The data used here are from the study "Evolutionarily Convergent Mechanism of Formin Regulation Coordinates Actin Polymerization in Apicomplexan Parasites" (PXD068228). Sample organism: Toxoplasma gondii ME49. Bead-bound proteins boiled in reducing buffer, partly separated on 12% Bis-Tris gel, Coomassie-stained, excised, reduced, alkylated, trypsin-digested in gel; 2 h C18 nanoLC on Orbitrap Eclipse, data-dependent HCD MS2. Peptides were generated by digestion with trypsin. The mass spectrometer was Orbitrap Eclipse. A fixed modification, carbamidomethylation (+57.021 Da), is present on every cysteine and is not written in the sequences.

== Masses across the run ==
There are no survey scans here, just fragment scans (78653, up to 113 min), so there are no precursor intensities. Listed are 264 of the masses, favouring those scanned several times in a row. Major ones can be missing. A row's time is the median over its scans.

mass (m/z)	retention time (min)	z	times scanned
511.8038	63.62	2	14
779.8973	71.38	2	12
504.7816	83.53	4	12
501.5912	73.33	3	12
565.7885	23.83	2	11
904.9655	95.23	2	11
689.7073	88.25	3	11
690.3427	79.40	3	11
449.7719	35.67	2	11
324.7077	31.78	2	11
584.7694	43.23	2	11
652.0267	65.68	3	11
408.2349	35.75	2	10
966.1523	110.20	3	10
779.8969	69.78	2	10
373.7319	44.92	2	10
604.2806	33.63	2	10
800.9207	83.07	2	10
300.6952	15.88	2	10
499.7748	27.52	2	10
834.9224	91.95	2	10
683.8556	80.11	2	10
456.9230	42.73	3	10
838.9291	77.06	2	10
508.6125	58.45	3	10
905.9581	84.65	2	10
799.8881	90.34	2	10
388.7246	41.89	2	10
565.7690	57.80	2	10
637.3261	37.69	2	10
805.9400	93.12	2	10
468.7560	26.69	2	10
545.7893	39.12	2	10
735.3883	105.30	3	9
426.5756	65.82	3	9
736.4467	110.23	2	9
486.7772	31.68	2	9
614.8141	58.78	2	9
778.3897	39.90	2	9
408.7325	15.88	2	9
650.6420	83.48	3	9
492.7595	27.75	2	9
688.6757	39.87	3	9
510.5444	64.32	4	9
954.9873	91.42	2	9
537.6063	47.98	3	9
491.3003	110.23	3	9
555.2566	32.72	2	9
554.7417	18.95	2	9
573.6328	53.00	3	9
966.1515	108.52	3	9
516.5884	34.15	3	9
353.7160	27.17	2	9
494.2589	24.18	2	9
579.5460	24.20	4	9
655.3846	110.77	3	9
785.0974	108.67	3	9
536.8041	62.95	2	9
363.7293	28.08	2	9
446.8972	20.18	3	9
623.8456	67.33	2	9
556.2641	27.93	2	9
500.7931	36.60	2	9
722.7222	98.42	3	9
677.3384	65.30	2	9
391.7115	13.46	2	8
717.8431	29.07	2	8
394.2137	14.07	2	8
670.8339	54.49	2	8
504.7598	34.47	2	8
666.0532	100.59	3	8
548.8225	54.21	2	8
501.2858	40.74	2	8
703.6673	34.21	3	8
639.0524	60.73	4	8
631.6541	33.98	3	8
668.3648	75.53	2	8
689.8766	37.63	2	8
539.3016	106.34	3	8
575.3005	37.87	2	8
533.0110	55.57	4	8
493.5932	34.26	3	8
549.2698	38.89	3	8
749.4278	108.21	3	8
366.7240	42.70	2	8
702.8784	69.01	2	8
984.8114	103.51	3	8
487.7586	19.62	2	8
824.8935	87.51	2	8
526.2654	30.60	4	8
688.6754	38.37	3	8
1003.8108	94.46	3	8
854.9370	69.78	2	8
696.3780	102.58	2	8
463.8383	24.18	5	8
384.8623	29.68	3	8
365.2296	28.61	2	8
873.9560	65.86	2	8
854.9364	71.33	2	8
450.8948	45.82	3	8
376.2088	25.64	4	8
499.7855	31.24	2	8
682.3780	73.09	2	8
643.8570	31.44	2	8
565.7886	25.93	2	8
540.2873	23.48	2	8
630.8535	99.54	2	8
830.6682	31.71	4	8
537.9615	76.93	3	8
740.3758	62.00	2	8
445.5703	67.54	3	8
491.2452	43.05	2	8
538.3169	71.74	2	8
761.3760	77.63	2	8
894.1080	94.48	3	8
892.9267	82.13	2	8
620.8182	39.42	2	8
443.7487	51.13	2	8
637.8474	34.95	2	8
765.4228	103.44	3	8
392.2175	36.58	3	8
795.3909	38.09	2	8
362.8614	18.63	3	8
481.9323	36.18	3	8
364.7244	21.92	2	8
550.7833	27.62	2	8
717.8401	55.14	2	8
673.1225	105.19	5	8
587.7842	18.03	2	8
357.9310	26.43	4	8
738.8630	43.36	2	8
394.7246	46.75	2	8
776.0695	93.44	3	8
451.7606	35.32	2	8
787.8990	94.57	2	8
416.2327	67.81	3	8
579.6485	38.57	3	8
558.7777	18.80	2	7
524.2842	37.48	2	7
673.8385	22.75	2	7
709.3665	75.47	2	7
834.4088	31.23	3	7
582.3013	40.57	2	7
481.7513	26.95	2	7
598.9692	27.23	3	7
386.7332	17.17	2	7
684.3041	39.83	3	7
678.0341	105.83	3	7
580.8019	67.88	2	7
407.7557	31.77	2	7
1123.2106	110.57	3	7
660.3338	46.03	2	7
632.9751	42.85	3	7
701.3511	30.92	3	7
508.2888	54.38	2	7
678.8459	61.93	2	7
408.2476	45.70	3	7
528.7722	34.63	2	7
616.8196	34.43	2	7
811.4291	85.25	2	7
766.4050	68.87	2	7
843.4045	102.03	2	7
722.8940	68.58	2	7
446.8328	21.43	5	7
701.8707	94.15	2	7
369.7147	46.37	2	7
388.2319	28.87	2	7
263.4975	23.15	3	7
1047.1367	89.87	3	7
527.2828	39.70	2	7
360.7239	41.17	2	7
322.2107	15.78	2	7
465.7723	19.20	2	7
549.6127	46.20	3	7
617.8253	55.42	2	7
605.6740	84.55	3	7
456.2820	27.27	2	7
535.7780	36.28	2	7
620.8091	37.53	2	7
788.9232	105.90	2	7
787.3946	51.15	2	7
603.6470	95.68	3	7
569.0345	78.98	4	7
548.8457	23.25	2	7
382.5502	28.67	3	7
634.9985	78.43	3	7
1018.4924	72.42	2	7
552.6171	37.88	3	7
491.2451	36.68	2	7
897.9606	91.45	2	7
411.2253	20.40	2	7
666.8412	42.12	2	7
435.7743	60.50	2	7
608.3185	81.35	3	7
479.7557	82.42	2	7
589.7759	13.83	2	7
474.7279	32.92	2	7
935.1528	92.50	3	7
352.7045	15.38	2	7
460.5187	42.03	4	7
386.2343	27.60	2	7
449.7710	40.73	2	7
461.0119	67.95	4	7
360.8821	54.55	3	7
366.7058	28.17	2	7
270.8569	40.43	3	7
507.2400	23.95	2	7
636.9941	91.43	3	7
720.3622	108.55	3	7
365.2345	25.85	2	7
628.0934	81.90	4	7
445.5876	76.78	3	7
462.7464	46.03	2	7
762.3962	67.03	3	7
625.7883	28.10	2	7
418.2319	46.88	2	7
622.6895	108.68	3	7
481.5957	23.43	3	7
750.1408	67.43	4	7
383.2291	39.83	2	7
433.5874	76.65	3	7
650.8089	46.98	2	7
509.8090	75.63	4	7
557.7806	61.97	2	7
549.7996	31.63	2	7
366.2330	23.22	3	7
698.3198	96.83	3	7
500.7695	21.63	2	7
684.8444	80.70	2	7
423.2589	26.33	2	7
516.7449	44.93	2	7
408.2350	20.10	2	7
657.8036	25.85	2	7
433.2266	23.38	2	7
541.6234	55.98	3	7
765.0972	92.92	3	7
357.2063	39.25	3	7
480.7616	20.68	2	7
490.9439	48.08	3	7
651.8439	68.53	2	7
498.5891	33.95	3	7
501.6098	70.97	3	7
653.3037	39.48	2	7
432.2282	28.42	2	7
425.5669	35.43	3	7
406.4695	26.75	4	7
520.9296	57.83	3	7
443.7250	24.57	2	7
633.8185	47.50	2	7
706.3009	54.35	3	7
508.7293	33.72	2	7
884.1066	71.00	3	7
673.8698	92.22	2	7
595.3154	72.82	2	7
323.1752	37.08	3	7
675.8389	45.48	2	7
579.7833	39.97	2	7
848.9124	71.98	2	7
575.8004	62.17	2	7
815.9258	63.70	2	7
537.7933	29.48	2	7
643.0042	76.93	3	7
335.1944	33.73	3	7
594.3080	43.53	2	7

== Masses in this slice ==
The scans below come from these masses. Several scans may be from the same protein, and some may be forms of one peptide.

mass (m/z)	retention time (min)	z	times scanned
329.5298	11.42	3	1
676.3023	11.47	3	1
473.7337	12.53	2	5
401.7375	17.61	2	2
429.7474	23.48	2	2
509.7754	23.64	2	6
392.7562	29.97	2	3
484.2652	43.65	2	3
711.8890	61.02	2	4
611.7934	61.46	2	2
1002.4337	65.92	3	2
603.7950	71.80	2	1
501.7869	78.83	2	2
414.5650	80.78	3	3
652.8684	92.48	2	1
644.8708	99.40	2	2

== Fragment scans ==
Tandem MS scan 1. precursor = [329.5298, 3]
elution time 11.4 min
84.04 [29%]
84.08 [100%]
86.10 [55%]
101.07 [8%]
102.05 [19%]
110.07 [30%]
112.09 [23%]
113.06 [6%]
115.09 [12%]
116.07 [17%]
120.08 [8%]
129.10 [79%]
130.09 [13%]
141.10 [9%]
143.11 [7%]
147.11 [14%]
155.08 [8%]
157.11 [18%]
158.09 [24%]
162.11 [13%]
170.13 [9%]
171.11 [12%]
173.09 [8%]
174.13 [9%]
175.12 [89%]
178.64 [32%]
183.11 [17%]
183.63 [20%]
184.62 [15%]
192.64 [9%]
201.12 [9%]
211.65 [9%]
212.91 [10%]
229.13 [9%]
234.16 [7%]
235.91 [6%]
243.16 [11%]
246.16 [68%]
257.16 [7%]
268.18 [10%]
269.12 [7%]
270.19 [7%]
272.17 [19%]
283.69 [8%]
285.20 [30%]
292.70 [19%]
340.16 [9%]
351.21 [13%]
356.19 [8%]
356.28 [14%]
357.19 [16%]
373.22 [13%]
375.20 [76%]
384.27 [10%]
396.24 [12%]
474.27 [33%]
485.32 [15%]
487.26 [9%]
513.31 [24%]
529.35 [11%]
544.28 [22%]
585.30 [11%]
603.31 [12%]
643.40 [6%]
ID: RKVEVEAR (secure)
Fragment assignments:
m/z 84.04: imm(E-H2O)
m/z 84.08: imm(K-NH3)
m/z 102.05: imm(E)
m/z 112.09: imm(R-NH3)
m/z 143.11: b2++
m/z 157.11: y1-H2O
m/z 158.09: y1-NH3
m/z 175.12: y1
m/z 183.63: b3-H2O++
m/z 192.64: b3++
m/z 229.13: y2-NH3
m/z 246.16: y2
m/z 257.16: b4++
m/z 268.18: b2-NH3
m/z 285.20: b2
m/z 356.28: a3
m/z 357.19: y3-H2O
m/z 375.20: y3
m/z 384.27: b3
m/z 474.27: y4
m/z 485.32: a4
m/z 513.31: b4
m/z 585.30: y5-H2O
m/z 603.31: y5

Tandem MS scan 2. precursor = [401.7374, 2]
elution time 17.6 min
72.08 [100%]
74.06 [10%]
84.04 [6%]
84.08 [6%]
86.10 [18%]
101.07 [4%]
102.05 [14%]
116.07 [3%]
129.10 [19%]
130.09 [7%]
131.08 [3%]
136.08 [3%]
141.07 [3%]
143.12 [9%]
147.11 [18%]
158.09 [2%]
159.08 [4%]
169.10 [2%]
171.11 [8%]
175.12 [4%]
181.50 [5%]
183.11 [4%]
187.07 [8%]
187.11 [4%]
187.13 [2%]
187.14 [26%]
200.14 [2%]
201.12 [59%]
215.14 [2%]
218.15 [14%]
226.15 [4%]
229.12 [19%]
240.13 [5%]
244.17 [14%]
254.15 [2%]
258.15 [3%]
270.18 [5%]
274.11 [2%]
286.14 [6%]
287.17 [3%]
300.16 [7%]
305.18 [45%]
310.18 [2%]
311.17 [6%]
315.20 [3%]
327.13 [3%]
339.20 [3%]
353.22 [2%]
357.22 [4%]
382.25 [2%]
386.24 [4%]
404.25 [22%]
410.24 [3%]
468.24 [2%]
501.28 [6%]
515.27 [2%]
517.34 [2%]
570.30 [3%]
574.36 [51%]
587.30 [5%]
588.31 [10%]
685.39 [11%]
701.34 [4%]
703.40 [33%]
ID: VEGIVSAK (secure)
Fragment assignments:
m/z 72.08: imm(V)
m/z 84.04: imm(E-H2O)
m/z 84.08: imm(K-NH3)
m/z 86.10: imm(L/I)
m/z 102.05: imm(E)
m/z 129.10: y1-H2O
m/z 130.09: y1-NH3
m/z 131.08: int SA-CO
m/z 141.07: int SA-H2O
m/z 143.12: int GI-CO
m/z 147.11: y1
m/z 159.08: int SA
m/z 169.10: int VS-H2O
m/z 171.11: int GI
m/z 187.07: int EG
m/z 187.11: int VS
m/z 200.14: y2-H2O
m/z 201.12: a2
m/z 218.15: y2
m/z 229.12: b2
m/z 258.15: a3
m/z 270.18: int GIV
m/z 286.14: b3
m/z 287.17: y3-H2O
m/z 300.16: int EGI
m/z 305.18: y3
m/z 357.22: int GIVS
m/z 386.24: y4-H2O
m/z 404.25: y4
m/z 517.34: y5
m/z 574.36: y6
m/z 685.39: y7-H2O
m/z 703.40: y7

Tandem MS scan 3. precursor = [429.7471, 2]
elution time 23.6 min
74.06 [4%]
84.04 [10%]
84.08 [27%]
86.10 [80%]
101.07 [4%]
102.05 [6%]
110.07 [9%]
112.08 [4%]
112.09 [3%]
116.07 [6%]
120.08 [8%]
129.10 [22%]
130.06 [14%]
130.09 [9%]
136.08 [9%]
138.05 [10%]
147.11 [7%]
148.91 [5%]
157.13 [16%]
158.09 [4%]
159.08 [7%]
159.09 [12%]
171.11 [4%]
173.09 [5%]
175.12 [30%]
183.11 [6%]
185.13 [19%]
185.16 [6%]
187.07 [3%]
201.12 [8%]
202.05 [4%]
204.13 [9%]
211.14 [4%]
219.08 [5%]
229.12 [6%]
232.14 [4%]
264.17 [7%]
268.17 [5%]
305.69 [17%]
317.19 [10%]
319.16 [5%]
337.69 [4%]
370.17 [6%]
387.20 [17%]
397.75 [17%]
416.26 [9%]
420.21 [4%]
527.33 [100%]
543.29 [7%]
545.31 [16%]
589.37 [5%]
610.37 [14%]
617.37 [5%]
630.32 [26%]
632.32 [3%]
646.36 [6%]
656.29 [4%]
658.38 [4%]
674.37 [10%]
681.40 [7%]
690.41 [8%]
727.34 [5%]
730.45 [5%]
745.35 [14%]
ID: LAM[Oxidation]PLAAR (probable)
Fragment assignments:
m/z 86.10: imm(L/I)
m/z 112.09: imm(R-NH3)
m/z 157.13: a2
m/z 158.09: y1-NH3
m/z 175.12: y1
m/z 185.13: b2
m/z 264.17: y5++
m/z 268.17: b3-CH4SO
m/z 305.69: y6-CH4SO++
m/z 317.19: y3
m/z 337.69: y6++
m/z 397.75: parent-CH4SO++
m/z 527.33: y5
m/z 610.37: y6-CH4SO
m/z 674.37: y6
m/z 681.40: y7-CH4SO

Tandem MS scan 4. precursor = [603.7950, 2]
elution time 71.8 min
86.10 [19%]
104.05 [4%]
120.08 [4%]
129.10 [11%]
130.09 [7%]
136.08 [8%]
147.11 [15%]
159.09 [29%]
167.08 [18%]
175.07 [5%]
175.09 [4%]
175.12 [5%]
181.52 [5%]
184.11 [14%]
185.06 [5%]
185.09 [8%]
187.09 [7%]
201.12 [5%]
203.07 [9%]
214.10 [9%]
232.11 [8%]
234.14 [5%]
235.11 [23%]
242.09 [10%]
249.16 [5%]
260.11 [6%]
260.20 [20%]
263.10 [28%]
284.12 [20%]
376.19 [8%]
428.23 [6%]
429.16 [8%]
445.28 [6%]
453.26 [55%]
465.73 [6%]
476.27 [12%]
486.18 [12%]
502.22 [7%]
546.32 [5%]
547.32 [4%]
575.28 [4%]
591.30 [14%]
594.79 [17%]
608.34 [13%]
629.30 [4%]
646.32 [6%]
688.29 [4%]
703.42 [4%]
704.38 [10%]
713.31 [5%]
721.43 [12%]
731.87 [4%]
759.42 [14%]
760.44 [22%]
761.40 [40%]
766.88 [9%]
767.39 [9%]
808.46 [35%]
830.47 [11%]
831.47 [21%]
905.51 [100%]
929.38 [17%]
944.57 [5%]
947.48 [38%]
ID: QMWGLDTDIK (secure)
Fragment assignments:
m/z 86.10: imm(L/I)
m/z 104.05: imm(M)
m/z 129.10: y1-H2O
m/z 130.09: y1-NH3
m/z 147.11: y1
m/z 159.09: imm(W)
m/z 232.11: a2
m/z 242.09: b2-H2O
m/z 260.11: b2
m/z 260.20: y2
m/z 429.16: b3-NH3
m/z 465.73: y8-NH3++
m/z 476.27: y4
m/z 486.18: b4-NH3
m/z 591.30: y5
m/z 594.79: parent-H2O++
m/z 704.38: y6
m/z 713.31: b6-H2O
m/z 761.40: y7
m/z 929.38: b8-H2O
m/z 947.48: y8

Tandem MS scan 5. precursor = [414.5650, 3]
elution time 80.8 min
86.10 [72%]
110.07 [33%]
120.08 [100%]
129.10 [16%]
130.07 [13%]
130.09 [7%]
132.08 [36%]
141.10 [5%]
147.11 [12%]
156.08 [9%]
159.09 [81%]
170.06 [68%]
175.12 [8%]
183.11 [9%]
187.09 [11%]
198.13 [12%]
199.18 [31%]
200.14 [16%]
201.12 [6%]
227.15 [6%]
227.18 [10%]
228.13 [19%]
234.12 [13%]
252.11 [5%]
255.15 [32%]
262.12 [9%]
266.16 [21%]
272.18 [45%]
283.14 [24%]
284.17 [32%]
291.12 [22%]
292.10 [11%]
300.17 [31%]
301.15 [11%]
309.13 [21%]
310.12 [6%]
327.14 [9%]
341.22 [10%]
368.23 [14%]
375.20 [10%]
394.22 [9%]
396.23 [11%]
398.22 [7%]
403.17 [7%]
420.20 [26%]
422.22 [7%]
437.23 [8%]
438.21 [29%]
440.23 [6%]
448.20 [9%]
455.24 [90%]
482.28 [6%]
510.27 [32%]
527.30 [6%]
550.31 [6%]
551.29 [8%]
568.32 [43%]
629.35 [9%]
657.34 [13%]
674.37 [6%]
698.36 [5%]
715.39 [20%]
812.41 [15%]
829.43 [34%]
ID: WLINFLGNHK (secure)
Fragment assignments:
m/z 86.10: imm(L/I)
m/z 110.07: imm(H)
m/z 120.08: imm(F)
m/z 129.10: y1-H2O
m/z 130.09: y1-NH3
m/z 147.11: y1
m/z 159.09: imm(W)
m/z 199.18: int LI-CO
m/z 227.18: int LI
m/z 228.13: int IN
m/z 234.12: int NF-CO
m/z 252.11: int NH
m/z 262.12: int NF
m/z 266.16: y2-H2O
m/z 272.18: a2
m/z 284.17: y2
m/z 300.17: b2
m/z 309.13: int GNH
m/z 341.22: int LIN
m/z 375.20: int INF
m/z 398.22: y3
m/z 422.22: int LGNH
m/z 437.23: y4-H2O
m/z 438.21: y4-NH3
m/z 455.24: y4
m/z 510.27: b4-NH3
m/z 527.30: b4
m/z 551.29: y5-NH3
m/z 568.32: y5
m/z 657.34: b5-NH3
m/z 674.37: b5
m/z 698.36: y6-NH3
m/z 715.39: y6
m/z 812.41: y7-NH3
m/z 829.43: y7

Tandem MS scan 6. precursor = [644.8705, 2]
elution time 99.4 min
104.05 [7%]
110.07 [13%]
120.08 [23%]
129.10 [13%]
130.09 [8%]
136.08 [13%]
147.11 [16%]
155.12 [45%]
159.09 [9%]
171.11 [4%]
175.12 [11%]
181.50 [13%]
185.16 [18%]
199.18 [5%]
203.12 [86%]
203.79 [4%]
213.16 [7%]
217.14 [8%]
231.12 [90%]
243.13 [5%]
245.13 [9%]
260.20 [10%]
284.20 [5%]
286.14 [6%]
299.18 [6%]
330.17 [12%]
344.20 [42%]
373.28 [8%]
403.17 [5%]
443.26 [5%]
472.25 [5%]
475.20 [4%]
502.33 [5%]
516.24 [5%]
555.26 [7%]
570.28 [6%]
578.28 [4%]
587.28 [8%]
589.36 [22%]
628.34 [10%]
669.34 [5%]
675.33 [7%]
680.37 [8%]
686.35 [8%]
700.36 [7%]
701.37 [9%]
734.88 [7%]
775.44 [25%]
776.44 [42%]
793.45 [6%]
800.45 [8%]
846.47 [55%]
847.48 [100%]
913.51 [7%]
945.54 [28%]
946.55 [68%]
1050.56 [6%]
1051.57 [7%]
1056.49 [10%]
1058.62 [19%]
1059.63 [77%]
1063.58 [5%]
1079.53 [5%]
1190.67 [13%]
ID: VMLVAWSELIK (secure)
Fragment assignments:
m/z 104.05: imm(M)
m/z 129.10: y1-H2O
m/z 130.09: y1-NH3
m/z 147.11: y1
m/z 159.09: imm(W)
m/z 203.12: a2
m/z 231.12: b2
m/z 260.20: y2
m/z 284.20: int LVA
m/z 330.17: int SEL
m/z 344.20: b3
m/z 373.28: y3
m/z 516.24: int WSEL
m/z 589.36: y5
m/z 775.44: y6
m/z 846.47: y7
m/z 945.54: y8
m/z 1058.62: y9

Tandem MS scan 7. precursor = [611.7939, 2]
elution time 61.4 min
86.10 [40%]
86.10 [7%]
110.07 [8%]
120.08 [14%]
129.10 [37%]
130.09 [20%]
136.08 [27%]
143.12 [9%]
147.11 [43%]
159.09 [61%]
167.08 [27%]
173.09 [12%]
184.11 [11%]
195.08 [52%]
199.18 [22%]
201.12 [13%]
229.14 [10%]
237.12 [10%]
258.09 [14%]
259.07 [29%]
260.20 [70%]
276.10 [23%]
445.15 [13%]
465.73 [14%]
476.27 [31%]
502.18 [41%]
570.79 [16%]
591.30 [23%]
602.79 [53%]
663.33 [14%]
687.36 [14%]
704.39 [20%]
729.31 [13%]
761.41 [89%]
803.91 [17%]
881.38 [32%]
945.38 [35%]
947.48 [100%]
Against scan 4, the neutral mass is about 16.00 Da heavier. The peaks in common include that scan's y1, y2, y4, y5, y6, y7 and y8. Shifted by that mass: that scan's b2 to 276.10.
ID: QM[Oxidation]WGLDTDIK (secure)
Fragment assignments:
m/z 86.10: imm(L/I)
m/z 129.10: y1-H2O
m/z 130.09: y1-NH3
m/z 147.11: y1
m/z 159.09: imm(W)
m/z 258.09: b2-H2O
m/z 259.07: b2-NH3
m/z 260.20: y2
m/z 276.10: b2
m/z 445.15: b3-NH3
m/z 465.73: y8-NH3++
m/z 476.27: y4
m/z 502.18: b4-NH3
m/z 591.30: y5
m/z 602.79: parent-H2O++
m/z 687.36: y6-NH3
m/z 704.39: y6
m/z 761.41: y7
m/z 945.38: b8-H2O
m/z 947.48: y8

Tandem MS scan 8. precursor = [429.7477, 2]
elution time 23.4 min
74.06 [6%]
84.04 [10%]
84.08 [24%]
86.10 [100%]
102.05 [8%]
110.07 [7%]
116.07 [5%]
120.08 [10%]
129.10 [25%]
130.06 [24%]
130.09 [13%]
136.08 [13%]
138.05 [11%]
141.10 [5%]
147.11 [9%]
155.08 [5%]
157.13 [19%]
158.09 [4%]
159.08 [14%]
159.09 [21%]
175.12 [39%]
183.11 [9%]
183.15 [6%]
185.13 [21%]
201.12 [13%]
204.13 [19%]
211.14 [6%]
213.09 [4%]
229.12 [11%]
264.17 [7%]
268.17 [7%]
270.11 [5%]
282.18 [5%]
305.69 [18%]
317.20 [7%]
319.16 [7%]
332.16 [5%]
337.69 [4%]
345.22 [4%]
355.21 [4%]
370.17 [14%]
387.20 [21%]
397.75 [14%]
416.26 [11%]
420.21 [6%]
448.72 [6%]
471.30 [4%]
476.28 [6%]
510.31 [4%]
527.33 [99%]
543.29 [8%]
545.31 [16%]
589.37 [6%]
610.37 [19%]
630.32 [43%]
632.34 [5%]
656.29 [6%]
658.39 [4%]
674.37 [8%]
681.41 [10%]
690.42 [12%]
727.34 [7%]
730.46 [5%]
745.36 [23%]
The same precursor as scan 3 and at about the same time. Recurring here: that scan's b2, y1, y3, y5, y5++, y6 and y6++.
ID: LAM[Oxidation]PLAAR (secure)
Fragment assignments:
m/z 86.10: imm(L/I)
m/z 157.13: a2
m/z 158.09: y1-NH3
m/z 175.12: y1
m/z 185.13: b2
m/z 264.17: y5++
m/z 268.17: b3-CH4SO
m/z 282.18: int PLA
m/z 305.69: y6-CH4SO++
m/z 317.20: y3
m/z 332.16: b3
m/z 337.69: y6++
m/z 397.75: parent-CH4SO++
m/z 510.31: y5-NH3
m/z 527.33: y5
m/z 610.37: y6-CH4SO
m/z 674.37: y6
m/z 681.41: y7-CH4SO
Likely interfering peptide: EALEAAVR, 2+, precursor 429.74. Ions: y3 345.22, y4 416.26, y5 545.31, y6 658.39

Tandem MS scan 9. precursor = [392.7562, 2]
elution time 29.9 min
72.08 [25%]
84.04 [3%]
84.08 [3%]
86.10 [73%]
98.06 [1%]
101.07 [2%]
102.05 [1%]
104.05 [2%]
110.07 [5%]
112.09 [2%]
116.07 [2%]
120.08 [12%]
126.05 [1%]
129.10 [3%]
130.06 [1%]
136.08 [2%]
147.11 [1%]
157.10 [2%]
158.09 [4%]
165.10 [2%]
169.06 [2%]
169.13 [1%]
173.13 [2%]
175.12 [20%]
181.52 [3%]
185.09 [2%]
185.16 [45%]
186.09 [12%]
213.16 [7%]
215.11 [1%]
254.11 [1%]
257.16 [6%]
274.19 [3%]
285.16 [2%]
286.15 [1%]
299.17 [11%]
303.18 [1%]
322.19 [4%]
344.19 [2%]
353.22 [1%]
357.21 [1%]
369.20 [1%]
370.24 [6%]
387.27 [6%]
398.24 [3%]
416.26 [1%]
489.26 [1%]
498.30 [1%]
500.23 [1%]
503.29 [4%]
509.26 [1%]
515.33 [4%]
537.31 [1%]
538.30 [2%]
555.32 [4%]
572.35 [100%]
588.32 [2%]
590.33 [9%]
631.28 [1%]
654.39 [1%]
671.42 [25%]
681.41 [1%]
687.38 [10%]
ID: LVGQLVR (secure)
Fragment assignments:
m/z 72.08: imm(V)
m/z 84.04: imm(Q-NH3)
m/z 86.10: imm(L/I)
m/z 101.07: imm(Q)
m/z 112.09: imm(R-NH3)
m/z 129.10: int VG-CO
m/z 157.10: int VG
m/z 158.09: y1-NH3
m/z 175.12: y1
m/z 185.16: a2
m/z 186.09: int GQ
m/z 213.16: b2
m/z 257.16: y2-NH3
m/z 274.19: y2
m/z 285.16: int VGQ
m/z 299.17: int GQL
m/z 370.24: y3-NH3
m/z 387.27: y3
m/z 398.24: b4
m/z 498.30: y4-NH3
m/z 515.33: y4
m/z 555.32: y5-NH3
m/z 572.35: y5
m/z 654.39: y6-NH3
m/z 671.42: y6

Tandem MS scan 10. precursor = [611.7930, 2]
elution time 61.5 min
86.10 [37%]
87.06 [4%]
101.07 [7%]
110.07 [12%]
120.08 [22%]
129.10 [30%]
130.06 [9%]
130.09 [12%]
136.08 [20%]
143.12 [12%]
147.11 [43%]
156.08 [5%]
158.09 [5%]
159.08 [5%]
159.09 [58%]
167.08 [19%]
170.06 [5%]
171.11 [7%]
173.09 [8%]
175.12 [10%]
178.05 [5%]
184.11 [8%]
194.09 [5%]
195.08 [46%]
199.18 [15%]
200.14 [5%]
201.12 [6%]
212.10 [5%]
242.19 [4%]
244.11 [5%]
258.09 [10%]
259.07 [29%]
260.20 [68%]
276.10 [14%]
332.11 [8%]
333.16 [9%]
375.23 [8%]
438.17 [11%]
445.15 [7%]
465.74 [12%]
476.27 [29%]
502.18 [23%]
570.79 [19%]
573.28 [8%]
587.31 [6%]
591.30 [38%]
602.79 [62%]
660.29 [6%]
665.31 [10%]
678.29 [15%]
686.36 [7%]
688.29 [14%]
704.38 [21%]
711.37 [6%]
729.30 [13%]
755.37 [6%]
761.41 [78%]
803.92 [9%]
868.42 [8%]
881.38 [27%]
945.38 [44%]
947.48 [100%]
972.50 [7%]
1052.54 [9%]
Same precursor as scan 7 and at about the same time. The peaks in common include scan 7's b2, y1, y2, y4, y5, y6, y7 and y8.
ID: QM[Oxidation]WGLDTDIK (secure)
Fragment assignments:
m/z 86.10: imm(L/I)
m/z 101.07: a1
m/z 129.10: y1-H2O
m/z 130.09: y1-NH3
m/z 143.12: int GL-CO
m/z 147.11: y1
m/z 159.09: imm(W)
m/z 171.11: int GL
m/z 212.10: b2-CH4SO
m/z 242.19: y2-H2O
m/z 244.11: int WG
m/z 258.09: b2-H2O
m/z 259.07: b2-NH3
m/z 260.20: y2
m/z 276.10: b2
m/z 332.11: int DTD
m/z 375.23: y3
m/z 445.15: b3-NH3
m/z 465.74: y8-NH3++
m/z 476.27: y4
m/z 591.30: y5
m/z 602.79: parent-H2O++
m/z 704.38: y6
m/z 729.30: b6-H2O
m/z 761.41: y7
m/z 945.38: b8-H2O
m/z 947.48: y8

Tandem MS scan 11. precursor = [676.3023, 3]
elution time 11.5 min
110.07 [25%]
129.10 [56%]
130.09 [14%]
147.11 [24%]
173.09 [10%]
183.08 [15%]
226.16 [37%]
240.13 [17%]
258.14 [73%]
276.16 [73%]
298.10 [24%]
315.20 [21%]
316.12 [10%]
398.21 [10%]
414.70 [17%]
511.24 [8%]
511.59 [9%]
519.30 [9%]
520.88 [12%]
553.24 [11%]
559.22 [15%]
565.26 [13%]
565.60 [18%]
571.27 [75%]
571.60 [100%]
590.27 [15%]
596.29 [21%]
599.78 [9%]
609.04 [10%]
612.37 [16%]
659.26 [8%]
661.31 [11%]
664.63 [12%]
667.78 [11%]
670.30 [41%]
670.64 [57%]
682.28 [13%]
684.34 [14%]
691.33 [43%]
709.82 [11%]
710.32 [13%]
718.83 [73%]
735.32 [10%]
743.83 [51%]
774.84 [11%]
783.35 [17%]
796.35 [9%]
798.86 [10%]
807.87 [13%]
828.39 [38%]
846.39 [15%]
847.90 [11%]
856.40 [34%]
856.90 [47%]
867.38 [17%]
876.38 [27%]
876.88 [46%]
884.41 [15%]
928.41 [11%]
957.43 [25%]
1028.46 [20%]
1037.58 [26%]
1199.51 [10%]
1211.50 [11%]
ID: EADPKGDTNAAEHTQADEK (secure)
Fragment assignments:
m/z 110.07: imm(H)
m/z 129.10: y1-H2O
m/z 130.09: y1-NH3
m/z 147.11: y1
m/z 173.09: a2
m/z 183.08: b2-H2O
m/z 226.16: int PK
m/z 258.14: y2-H2O
m/z 276.16: y2
m/z 298.10: b3-H2O
m/z 316.12: b3
m/z 398.21: int DPKG
m/z 414.70: y7++
m/z 571.27: y16+++
m/z 571.60: y16+++ M+1
m/z 590.27: y5
m/z 670.30: parent-H2O+++
m/z 670.64: parent-NH3+++
m/z 691.33: y6
m/z 710.32: b14-H2O++
m/z 735.32: y14-NH3++
m/z 743.83: y14++
m/z 774.84: b15-NH3++
m/z 783.35: b15++
m/z 796.35: b8-H2O
m/z 798.86: y15-H2O++
m/z 807.87: y15++
m/z 828.39: y7
m/z 847.90: y16-NH3++
m/z 856.40: y16++
m/z 856.90: y16++ M+1
m/z 867.38: b17-H2O++
m/z 876.38: b17++
m/z 876.88: b17++ M+1
m/z 928.41: b9
m/z 957.43: y8
m/z 1028.46: y9
m/z 1199.51: b12

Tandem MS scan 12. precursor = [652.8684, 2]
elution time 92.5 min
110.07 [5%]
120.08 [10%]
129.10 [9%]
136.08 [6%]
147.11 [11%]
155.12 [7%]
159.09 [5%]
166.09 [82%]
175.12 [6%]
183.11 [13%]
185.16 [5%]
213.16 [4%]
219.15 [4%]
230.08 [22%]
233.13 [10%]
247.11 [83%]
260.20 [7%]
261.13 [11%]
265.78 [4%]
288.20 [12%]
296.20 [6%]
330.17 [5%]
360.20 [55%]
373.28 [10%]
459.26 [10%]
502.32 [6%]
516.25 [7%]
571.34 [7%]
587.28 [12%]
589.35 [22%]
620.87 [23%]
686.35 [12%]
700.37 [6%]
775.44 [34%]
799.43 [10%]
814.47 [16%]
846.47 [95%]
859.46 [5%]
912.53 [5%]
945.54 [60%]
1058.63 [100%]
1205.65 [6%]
Compared with scan 6, this peptide measures about 16.00 Da heavier. Recurring here: that scan's y1, y2, y3, y5, y6, y7, y8 and y9. Moved by the same mass: scan 6's b2 to 247.11, b3 to 360.20.
ID: VM[Oxidation]LVAWSELIK (secure)
Fragment assignments:
m/z 129.10: y1-H2O
m/z 147.11: y1
m/z 159.09: imm(W)
m/z 183.11: b2-CH4SO
m/z 185.16: int LV-CO
m/z 213.16: int LV
m/z 233.13: int M[Oxidation]L-CO
m/z 247.11: b2
m/z 260.20: y2
m/z 261.13: int M[Oxidation]L
m/z 296.20: b3-CH4SO
m/z 360.20: b3
m/z 373.28: y3
m/z 459.26: b4
m/z 502.32: y4
m/z 516.25: int WSEL
m/z 589.35: y5
m/z 620.87: parent-CH4SO++
m/z 775.44: y6
m/z 846.47: y7
m/z 945.54: y8
m/z 1058.63: y9
m/z 1205.65: y10

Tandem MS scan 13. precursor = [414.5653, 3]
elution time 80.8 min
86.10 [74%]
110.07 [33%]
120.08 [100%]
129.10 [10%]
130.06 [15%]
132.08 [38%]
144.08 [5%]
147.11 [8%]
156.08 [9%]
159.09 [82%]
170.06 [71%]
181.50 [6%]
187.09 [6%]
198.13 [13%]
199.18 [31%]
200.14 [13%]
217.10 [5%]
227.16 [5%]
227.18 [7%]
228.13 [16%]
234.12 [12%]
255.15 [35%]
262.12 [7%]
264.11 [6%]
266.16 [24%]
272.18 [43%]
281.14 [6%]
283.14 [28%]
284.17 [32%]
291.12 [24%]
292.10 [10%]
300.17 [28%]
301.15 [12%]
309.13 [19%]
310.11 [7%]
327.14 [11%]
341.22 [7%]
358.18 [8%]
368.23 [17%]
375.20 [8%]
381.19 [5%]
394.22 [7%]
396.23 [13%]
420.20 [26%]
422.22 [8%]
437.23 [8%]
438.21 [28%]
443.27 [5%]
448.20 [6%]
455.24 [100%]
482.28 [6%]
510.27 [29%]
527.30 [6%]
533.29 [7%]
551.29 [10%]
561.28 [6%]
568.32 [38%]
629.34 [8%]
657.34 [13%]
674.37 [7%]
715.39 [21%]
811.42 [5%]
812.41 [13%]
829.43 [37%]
Same precursor as scan 5 and at about the same time. Shared peaks include scan 5's b4, b5, y1, y2, y4, y5, y6 and y7.
ID: WLINFLGNHK (secure)
Fragment assignments:
m/z 86.10: imm(L/I)
m/z 110.07: imm(H)
m/z 120.08: imm(F)
m/z 129.10: y1-H2O
m/z 147.11: y1
m/z 159.09: imm(W)
m/z 199.18: int LI-CO
m/z 227.18: int LI
m/z 228.13: int IN
m/z 234.12: int NF-CO
m/z 262.12: int NF
m/z 266.16: y2-H2O
m/z 272.18: a2
m/z 284.17: y2
m/z 300.17: b2
m/z 309.13: int GNH
m/z 341.22: int LIN
m/z 375.20: int INF
m/z 381.19: y3-NH3
m/z 422.22: int LGNH
m/z 437.23: y4-H2O
m/z 438.21: y4-NH3
m/z 455.24: y4
m/z 510.27: b4-NH3
m/z 527.30: b4
m/z 551.29: y5-NH3
m/z 568.32: y5
m/z 657.34: b5-NH3
m/z 674.37: b5
m/z 715.39: y6
m/z 812.41: y7-NH3
m/z 829.43: y7

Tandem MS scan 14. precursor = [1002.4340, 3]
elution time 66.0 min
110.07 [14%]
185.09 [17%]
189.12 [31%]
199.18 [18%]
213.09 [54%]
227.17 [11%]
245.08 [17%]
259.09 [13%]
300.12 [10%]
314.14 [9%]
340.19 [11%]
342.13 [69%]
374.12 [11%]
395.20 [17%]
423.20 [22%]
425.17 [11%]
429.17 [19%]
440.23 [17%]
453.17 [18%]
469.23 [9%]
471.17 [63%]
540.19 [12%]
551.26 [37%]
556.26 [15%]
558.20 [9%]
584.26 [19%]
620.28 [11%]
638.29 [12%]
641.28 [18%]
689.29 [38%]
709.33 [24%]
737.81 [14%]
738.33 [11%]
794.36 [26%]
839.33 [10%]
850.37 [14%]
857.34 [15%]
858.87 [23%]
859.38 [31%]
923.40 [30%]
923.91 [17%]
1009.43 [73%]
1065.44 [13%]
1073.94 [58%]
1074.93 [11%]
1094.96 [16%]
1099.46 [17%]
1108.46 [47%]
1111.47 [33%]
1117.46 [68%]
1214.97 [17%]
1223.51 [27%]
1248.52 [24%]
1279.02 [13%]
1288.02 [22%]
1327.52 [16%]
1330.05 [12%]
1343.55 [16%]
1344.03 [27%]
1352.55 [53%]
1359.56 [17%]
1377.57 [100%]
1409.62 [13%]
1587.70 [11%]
ID: LGDHQSAGTEDHEPLEEGDESPDEELIG (secure)
Fragment assignments:
m/z 110.07: imm(H)
m/z 185.09: int SP
m/z 189.12: y2
m/z 199.18: int LI-CO
m/z 213.09: int PD
m/z 227.17: int LI
m/z 245.08: int ED
m/z 259.09: int EE
m/z 300.12: int SPD
m/z 314.14: int ESP
m/z 340.19: int EPL
m/z 342.13: int PDE
m/z 395.20: a4
m/z 423.20: b4
m/z 471.17: int PDEE
m/z 551.26: b5
m/z 584.26: int PDEEL
m/z 620.28: b6-H2O
m/z 638.29: b6
m/z 641.28: int PLEEGD
m/z 689.29: b13++
m/z 709.33: b7
m/z 737.81: b14++
m/z 794.36: b15++
m/z 850.37: b9-NH3
m/z 858.87: b16++
m/z 859.38: b16++ M+1
m/z 923.40: b17++
m/z 1009.43: b19++
m/z 1065.44: b20-NH3++
m/z 1073.94: b20++
m/z 1108.46: b21-H2O++
m/z 1111.47: b11
m/z 1117.46: b21++
m/z 1214.97: b23-NH3++
m/z 1223.51: b23++
m/z 1248.52: b12
m/z 1279.02: b24-H2O++
m/z 1288.02: b24++
m/z 1343.55: b25-H2O++
m/z 1344.03: b25-NH3++
m/z 1352.55: b25++
m/z 1359.56: b13-H2O
m/z 1377.57: b13
m/z 1587.70: b15

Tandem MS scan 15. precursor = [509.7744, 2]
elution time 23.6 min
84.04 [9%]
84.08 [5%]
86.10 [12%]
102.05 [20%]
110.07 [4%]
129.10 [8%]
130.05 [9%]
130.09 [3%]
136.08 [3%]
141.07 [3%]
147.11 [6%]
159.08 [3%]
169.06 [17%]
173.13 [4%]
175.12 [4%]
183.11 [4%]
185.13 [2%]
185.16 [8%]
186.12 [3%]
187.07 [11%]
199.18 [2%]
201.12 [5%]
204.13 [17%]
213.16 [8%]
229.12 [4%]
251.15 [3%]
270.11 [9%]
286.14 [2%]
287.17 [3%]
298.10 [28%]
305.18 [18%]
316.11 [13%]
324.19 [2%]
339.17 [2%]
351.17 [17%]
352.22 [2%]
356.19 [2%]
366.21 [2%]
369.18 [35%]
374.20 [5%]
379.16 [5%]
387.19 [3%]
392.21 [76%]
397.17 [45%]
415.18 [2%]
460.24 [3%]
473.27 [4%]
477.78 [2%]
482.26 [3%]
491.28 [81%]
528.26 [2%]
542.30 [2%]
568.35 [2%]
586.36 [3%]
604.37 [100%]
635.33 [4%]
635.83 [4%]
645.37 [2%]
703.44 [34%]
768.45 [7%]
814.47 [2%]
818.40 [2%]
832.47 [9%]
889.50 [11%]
ID: EGEVLVSTGK (secure)
Fragment assignments:
m/z 84.04: imm(E-H2O)
m/z 84.08: imm(K-NH3)
m/z 86.10: imm(L/I)
m/z 102.05: a1
m/z 129.10: y1-H2O
m/z 130.09: y1-NH3
m/z 147.11: y1
m/z 159.08: a2
m/z 169.06: b2-H2O
m/z 185.16: int VL-CO
m/z 186.12: y2-H2O
m/z 187.07: b2
m/z 201.12: int EV-CO
m/z 204.13: y2
m/z 213.16: int VL
m/z 229.12: int EV
m/z 286.14: int GEV
m/z 287.17: y3-H2O
m/z 298.10: b3-H2O
m/z 305.18: y3
m/z 316.11: b3
m/z 352.22: y7++
m/z 374.20: y4-H2O
m/z 387.19: a4
m/z 392.21: y4
m/z 397.17: b4-H2O
m/z 415.18: b4
m/z 473.27: y5-H2O
m/z 491.28: y5
m/z 528.26: b5
m/z 586.36: y6-H2O
m/z 604.37: y6
m/z 703.44: y7
m/z 814.47: y8-H2O
m/z 832.47: y8
m/z 889.50: y9

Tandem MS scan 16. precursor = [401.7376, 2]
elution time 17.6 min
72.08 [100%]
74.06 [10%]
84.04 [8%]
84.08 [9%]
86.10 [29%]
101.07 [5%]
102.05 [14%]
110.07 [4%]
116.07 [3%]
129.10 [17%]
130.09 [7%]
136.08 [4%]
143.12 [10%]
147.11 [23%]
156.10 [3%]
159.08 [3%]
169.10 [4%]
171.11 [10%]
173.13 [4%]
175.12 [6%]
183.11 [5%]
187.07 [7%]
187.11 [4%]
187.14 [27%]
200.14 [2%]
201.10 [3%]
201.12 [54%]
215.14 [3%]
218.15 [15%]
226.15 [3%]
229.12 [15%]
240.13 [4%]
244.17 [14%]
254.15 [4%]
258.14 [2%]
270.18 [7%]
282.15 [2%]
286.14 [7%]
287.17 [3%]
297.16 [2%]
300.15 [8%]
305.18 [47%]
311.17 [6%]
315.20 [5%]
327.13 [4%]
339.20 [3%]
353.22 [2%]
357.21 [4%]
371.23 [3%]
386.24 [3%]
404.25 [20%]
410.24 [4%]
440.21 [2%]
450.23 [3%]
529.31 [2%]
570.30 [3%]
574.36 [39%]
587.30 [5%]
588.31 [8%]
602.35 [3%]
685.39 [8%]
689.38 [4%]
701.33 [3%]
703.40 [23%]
The same precursor as scan 2 and at about the same time. Recurring here: that scan's b2, b3, y1, y2, y3, y4, y6 and y7.
ID: VEGIVSAK (secure)
Fragment assignments:
m/z 72.08: imm(V)
m/z 84.04: imm(E-H2O)
m/z 84.08: imm(K-NH3)
m/z 86.10: imm(L/I)
m/z 102.05: imm(E)
m/z 129.10: y1-H2O
m/z 130.09: y1-NH3
m/z 143.12: int GI-CO
m/z 147.11: y1
m/z 159.08: int SA
m/z 169.10: int VS-H2O
m/z 171.11: int GI
m/z 187.07: int EG
m/z 187.11: int VS
m/z 200.14: y2-H2O
m/z 201.12: a2
m/z 218.15: y2
m/z 229.12: b2
m/z 258.14: a3
m/z 270.18: int GIV
m/z 282.15: int EGI-H2O
m/z 286.14: b3
m/z 287.17: y3-H2O
m/z 300.15: int EGI
m/z 305.18: y3
m/z 357.21: int GIVS
m/z 371.23: int IVSA
m/z 386.24: y4-H2O
m/z 404.25: y4
m/z 574.36: y6
m/z 685.39: y7-H2O
m/z 703.40: y7

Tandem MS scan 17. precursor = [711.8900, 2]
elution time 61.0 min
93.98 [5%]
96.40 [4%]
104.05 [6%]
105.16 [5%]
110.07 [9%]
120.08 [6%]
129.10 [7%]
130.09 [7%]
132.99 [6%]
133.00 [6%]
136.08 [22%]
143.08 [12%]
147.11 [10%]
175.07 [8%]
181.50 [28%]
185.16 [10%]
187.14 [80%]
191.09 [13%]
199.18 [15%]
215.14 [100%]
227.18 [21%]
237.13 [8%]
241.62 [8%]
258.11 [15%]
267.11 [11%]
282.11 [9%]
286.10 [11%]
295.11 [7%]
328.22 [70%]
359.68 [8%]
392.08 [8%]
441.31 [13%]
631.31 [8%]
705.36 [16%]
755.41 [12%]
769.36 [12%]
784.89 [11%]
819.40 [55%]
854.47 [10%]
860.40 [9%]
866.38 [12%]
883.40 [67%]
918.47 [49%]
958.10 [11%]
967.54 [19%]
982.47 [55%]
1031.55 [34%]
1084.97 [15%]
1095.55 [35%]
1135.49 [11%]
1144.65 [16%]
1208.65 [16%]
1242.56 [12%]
ID: TLLLVNSM[Oxidation]M[Oxidation]QIK (secure)
Fragment assignments:
m/z 104.05: imm(M)
m/z 129.10: y1-H2O
m/z 130.09: y1-NH3
m/z 147.11: y1
m/z 187.14: a2
m/z 199.18: int LL-CO
m/z 215.14: b2
m/z 227.18: int LL
m/z 328.22: b3
m/z 441.31: b4
m/z 705.36: y6-CH4SO
m/z 769.36: y6
m/z 819.40: y7-CH4SO
m/z 866.38: y7-NH3
m/z 883.40: y7
m/z 918.47: y8-CH4SO
m/z 982.47: y8
m/z 1031.55: y9-CH4SO
m/z 1095.55: y9
m/z 1144.65: y10-CH4SO
m/z 1208.65: y10

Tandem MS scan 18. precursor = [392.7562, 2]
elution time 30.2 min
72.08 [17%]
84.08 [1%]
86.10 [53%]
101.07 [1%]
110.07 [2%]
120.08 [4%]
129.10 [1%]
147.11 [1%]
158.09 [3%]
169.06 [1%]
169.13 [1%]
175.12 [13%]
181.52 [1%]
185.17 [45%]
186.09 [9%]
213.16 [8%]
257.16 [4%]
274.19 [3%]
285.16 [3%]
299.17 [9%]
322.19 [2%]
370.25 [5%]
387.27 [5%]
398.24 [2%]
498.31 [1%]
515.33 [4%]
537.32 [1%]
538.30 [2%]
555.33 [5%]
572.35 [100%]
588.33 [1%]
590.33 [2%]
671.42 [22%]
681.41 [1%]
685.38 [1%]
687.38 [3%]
Same precursor as scan 9 and at about the same time. Shared peaks include that scan's b2, b4, y1, y2, y3, y4, y5 and y6.
ID: LVGQLVR (secure)
Fragment assignments:
m/z 72.08: imm(V)
m/z 86.10: imm(L/I)
m/z 101.07: imm(Q)
m/z 158.09: y1-NH3
m/z 175.12: y1
m/z 185.17: a2
m/z 186.09: int GQ
m/z 213.16: b2
m/z 257.16: y2-NH3
m/z 274.19: y2
m/z 285.16: int VGQ
m/z 299.17: int GQL
m/z 370.25: y3-NH3
m/z 387.27: y3
m/z 398.24: b4
m/z 498.31: y4-NH3
m/z 515.33: y4
m/z 555.33: y5-NH3
m/z 572.35: y5
m/z 671.42: y6

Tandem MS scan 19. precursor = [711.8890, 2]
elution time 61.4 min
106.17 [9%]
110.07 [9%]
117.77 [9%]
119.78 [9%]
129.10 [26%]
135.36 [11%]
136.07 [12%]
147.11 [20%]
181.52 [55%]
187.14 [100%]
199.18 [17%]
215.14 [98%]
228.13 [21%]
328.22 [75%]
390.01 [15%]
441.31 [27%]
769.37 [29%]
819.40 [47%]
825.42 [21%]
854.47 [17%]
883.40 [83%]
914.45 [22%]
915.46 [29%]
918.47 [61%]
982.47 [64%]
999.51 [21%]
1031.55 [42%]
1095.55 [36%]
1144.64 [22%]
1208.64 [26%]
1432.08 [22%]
Same precursor as scan 17 and at about the same time. Shared peaks include that scan's b3, b4, y1, y6, y7, y8, y9 and y10.
ID: TLLLVNSM[Oxidation]M[Oxidation]QIK (secure)
Fragment assignments:
m/z 129.10: y1-H2O
m/z 147.11: y1
m/z 187.14: a2
m/z 215.14: b2
m/z 328.22: b3
m/z 441.31: b4
m/z 769.37: y6
m/z 819.40: y7-CH4SO
m/z 883.40: y7
m/z 918.47: y8-CH4SO
m/z 982.47: y8
m/z 1031.55: y9-CH4SO
m/z 1095.55: y9
m/z 1144.64: y10-CH4SO
m/z 1208.64: y10

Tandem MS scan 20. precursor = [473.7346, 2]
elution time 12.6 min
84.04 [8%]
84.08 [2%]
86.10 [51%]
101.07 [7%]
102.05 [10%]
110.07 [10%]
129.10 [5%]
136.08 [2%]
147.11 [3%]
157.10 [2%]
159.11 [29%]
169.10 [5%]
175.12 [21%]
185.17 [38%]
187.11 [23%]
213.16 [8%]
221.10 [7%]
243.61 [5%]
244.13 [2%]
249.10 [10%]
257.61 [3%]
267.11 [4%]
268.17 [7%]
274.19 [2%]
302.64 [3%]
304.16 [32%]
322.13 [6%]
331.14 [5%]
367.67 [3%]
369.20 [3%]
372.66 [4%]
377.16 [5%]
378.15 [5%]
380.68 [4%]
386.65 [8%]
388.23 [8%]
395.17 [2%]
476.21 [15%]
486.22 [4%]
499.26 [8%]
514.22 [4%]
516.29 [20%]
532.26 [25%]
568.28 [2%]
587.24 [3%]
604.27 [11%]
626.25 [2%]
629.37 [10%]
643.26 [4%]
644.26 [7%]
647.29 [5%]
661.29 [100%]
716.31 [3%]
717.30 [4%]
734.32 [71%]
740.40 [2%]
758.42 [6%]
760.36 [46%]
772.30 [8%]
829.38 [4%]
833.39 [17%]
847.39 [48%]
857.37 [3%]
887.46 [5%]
ID: VSVGQGDER (secure)
Fragment assignments:
m/z 84.04: imm(E-H2O)
m/z 101.07: imm(Q)
m/z 102.05: imm(E)
m/z 129.10: int VG-CO
m/z 157.10: int VG
m/z 159.11: a2
m/z 169.10: b2-H2O
m/z 175.12: y1
m/z 187.11: b2
m/z 244.13: int SVG
m/z 268.17: b3-H2O
m/z 302.64: y5++
m/z 304.16: y2
m/z 380.68: y7++
m/z 476.21: y4
m/z 587.24: y5-NH3
m/z 604.27: y5
m/z 644.26: y6-NH3
m/z 661.29: y6
m/z 760.36: y7
m/z 829.38: y8-H2O
m/z 847.39: y8

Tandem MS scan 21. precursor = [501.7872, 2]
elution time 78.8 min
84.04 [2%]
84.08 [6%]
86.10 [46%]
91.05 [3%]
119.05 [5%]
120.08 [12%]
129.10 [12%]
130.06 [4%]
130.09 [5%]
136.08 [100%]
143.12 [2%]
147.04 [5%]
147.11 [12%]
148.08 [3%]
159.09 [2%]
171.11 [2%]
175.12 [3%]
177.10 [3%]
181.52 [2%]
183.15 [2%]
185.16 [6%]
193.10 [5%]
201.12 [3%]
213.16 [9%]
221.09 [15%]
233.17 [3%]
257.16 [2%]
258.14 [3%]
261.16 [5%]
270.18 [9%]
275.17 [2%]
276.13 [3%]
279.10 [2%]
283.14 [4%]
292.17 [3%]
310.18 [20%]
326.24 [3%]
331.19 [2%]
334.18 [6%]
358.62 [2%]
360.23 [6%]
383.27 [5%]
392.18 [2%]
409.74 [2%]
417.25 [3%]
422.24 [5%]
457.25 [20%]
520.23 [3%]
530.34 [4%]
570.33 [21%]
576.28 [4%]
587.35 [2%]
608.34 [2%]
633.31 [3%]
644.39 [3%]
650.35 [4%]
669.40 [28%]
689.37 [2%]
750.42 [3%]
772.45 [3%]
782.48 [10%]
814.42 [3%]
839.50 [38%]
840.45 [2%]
ID: YGIVLFYK (secure)
Fragment assignments:
m/z 84.08: imm(K-NH3)
m/z 86.10: imm(L/I)
m/z 120.08: imm(F)
m/z 129.10: y1-H2O
m/z 130.09: y1-NH3
m/z 136.08: imm(Y)
m/z 143.12: int GI-CO
m/z 147.11: y1
m/z 171.11: int GI
m/z 185.16: int IV-CO
m/z 193.10: a2
m/z 213.16: int IV
m/z 221.09: b2
m/z 233.17: int LF-CO
m/z 261.16: int LF
m/z 270.18: int GIV
m/z 292.17: y2-H2O
m/z 310.18: y2
m/z 326.24: int IVL
m/z 334.18: b3
m/z 360.23: int VLF
m/z 383.27: int GIVL
m/z 457.25: y3
m/z 570.33: y4
m/z 669.40: y5
m/z 782.48: y6
m/z 839.50: y7

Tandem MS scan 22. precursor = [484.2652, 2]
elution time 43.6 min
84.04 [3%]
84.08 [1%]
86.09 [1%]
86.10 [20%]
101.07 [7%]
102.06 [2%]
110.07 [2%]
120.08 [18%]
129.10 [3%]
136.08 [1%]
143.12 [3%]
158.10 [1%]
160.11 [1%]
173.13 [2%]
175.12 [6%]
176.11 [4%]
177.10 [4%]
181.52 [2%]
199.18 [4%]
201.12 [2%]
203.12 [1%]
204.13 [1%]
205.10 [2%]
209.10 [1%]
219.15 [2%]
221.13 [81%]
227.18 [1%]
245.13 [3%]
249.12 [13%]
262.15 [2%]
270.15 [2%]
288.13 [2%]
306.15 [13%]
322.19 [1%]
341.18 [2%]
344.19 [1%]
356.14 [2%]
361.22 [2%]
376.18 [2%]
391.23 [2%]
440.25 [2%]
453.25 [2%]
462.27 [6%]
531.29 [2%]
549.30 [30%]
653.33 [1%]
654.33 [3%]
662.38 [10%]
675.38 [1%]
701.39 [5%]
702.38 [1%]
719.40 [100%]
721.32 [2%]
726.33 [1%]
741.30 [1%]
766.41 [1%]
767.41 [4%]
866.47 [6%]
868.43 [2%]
ID: TFGLSTVSR (secure)
Fragment assignments:
m/z 86.10: imm(L/I)
m/z 120.08: imm(F)
m/z 173.13: int LS-CO
m/z 175.12: y1
m/z 177.10: int FG-CO
m/z 201.12: int LS
m/z 205.10: int FG
m/z 221.13: a2
m/z 245.13: y2-NH3
m/z 249.12: b2
m/z 262.15: y2
m/z 288.13: b3-H2O
m/z 306.15: b3
m/z 344.19: y3-NH3
m/z 361.22: y3
m/z 462.27: y4
m/z 531.29: y5-H2O
m/z 549.30: y5
m/z 662.38: y6
m/z 701.39: y7-H2O
m/z 702.38: y7-NH3
m/z 719.40: y7
m/z 866.47: y8

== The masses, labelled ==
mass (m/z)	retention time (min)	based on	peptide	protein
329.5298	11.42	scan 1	RKVEVEAR	Transmembrane protein (S8EXB9)
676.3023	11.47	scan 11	EADPKGDTNAAEHTQADEK	Transmembrane protein (S8EXB9)
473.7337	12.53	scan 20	VSVGQGDER	Transmembrane protein (S8EXB9)
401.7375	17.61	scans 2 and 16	VEGIVSAK	Transmembrane protein (S8EXB9)
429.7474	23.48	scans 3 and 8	LAM[Oxidation]PLAAR	Transmembrane protein (S8EXB9)
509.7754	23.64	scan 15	EGEVLVSTGK	Transmembrane protein (S8EXB9)
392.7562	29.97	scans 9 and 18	LVGQLVR	Transmembrane protein (S8EXB9)
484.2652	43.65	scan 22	TFGLSTVSR	Transmembrane protein (S8EXB9)
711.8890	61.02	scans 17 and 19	TLLLVNSM[Oxidation]M[Oxidation]QIK	Transmembrane protein (S8EXB9)
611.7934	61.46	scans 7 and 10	QM[Oxidation]WGLDTDIK	Transmembrane protein (S8EXB9)
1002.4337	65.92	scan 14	LGDHQSAGTEDHEPLEEGDESPDEELIG	Transmembrane protein (S8EXB9)
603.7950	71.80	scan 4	QMWGLDTDIK	Transmembrane protein (S8EXB9)
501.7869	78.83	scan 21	YGIVLFYK	Transmembrane protein (S8EXB9)
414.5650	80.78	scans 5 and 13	WLINFLGNHK	Transmembrane protein (S8EXB9)
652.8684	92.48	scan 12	VM[Oxidation]LVAWSELIK	Transmembrane protein (S8EXB9)
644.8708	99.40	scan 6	VMLVAWSELIK	Transmembrane protein (S8EXB9)

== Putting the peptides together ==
- Scans 1, 2, 3, 4, 5, 6, 7, 8, 9, 10, 11, 12, 13, 14, 15, 16, 17, 18, 19, 20, 21 and 22: 14 peptides of Transmembrane protein (TGME49_225150, S8EXB9). These scans cover residues 243-250, 303-310, 323-333, 370-397, 412-423, 426-435, 452-460, 469-484, 488-497, 503-509, 514-523 and 664-691 of its 691 residues.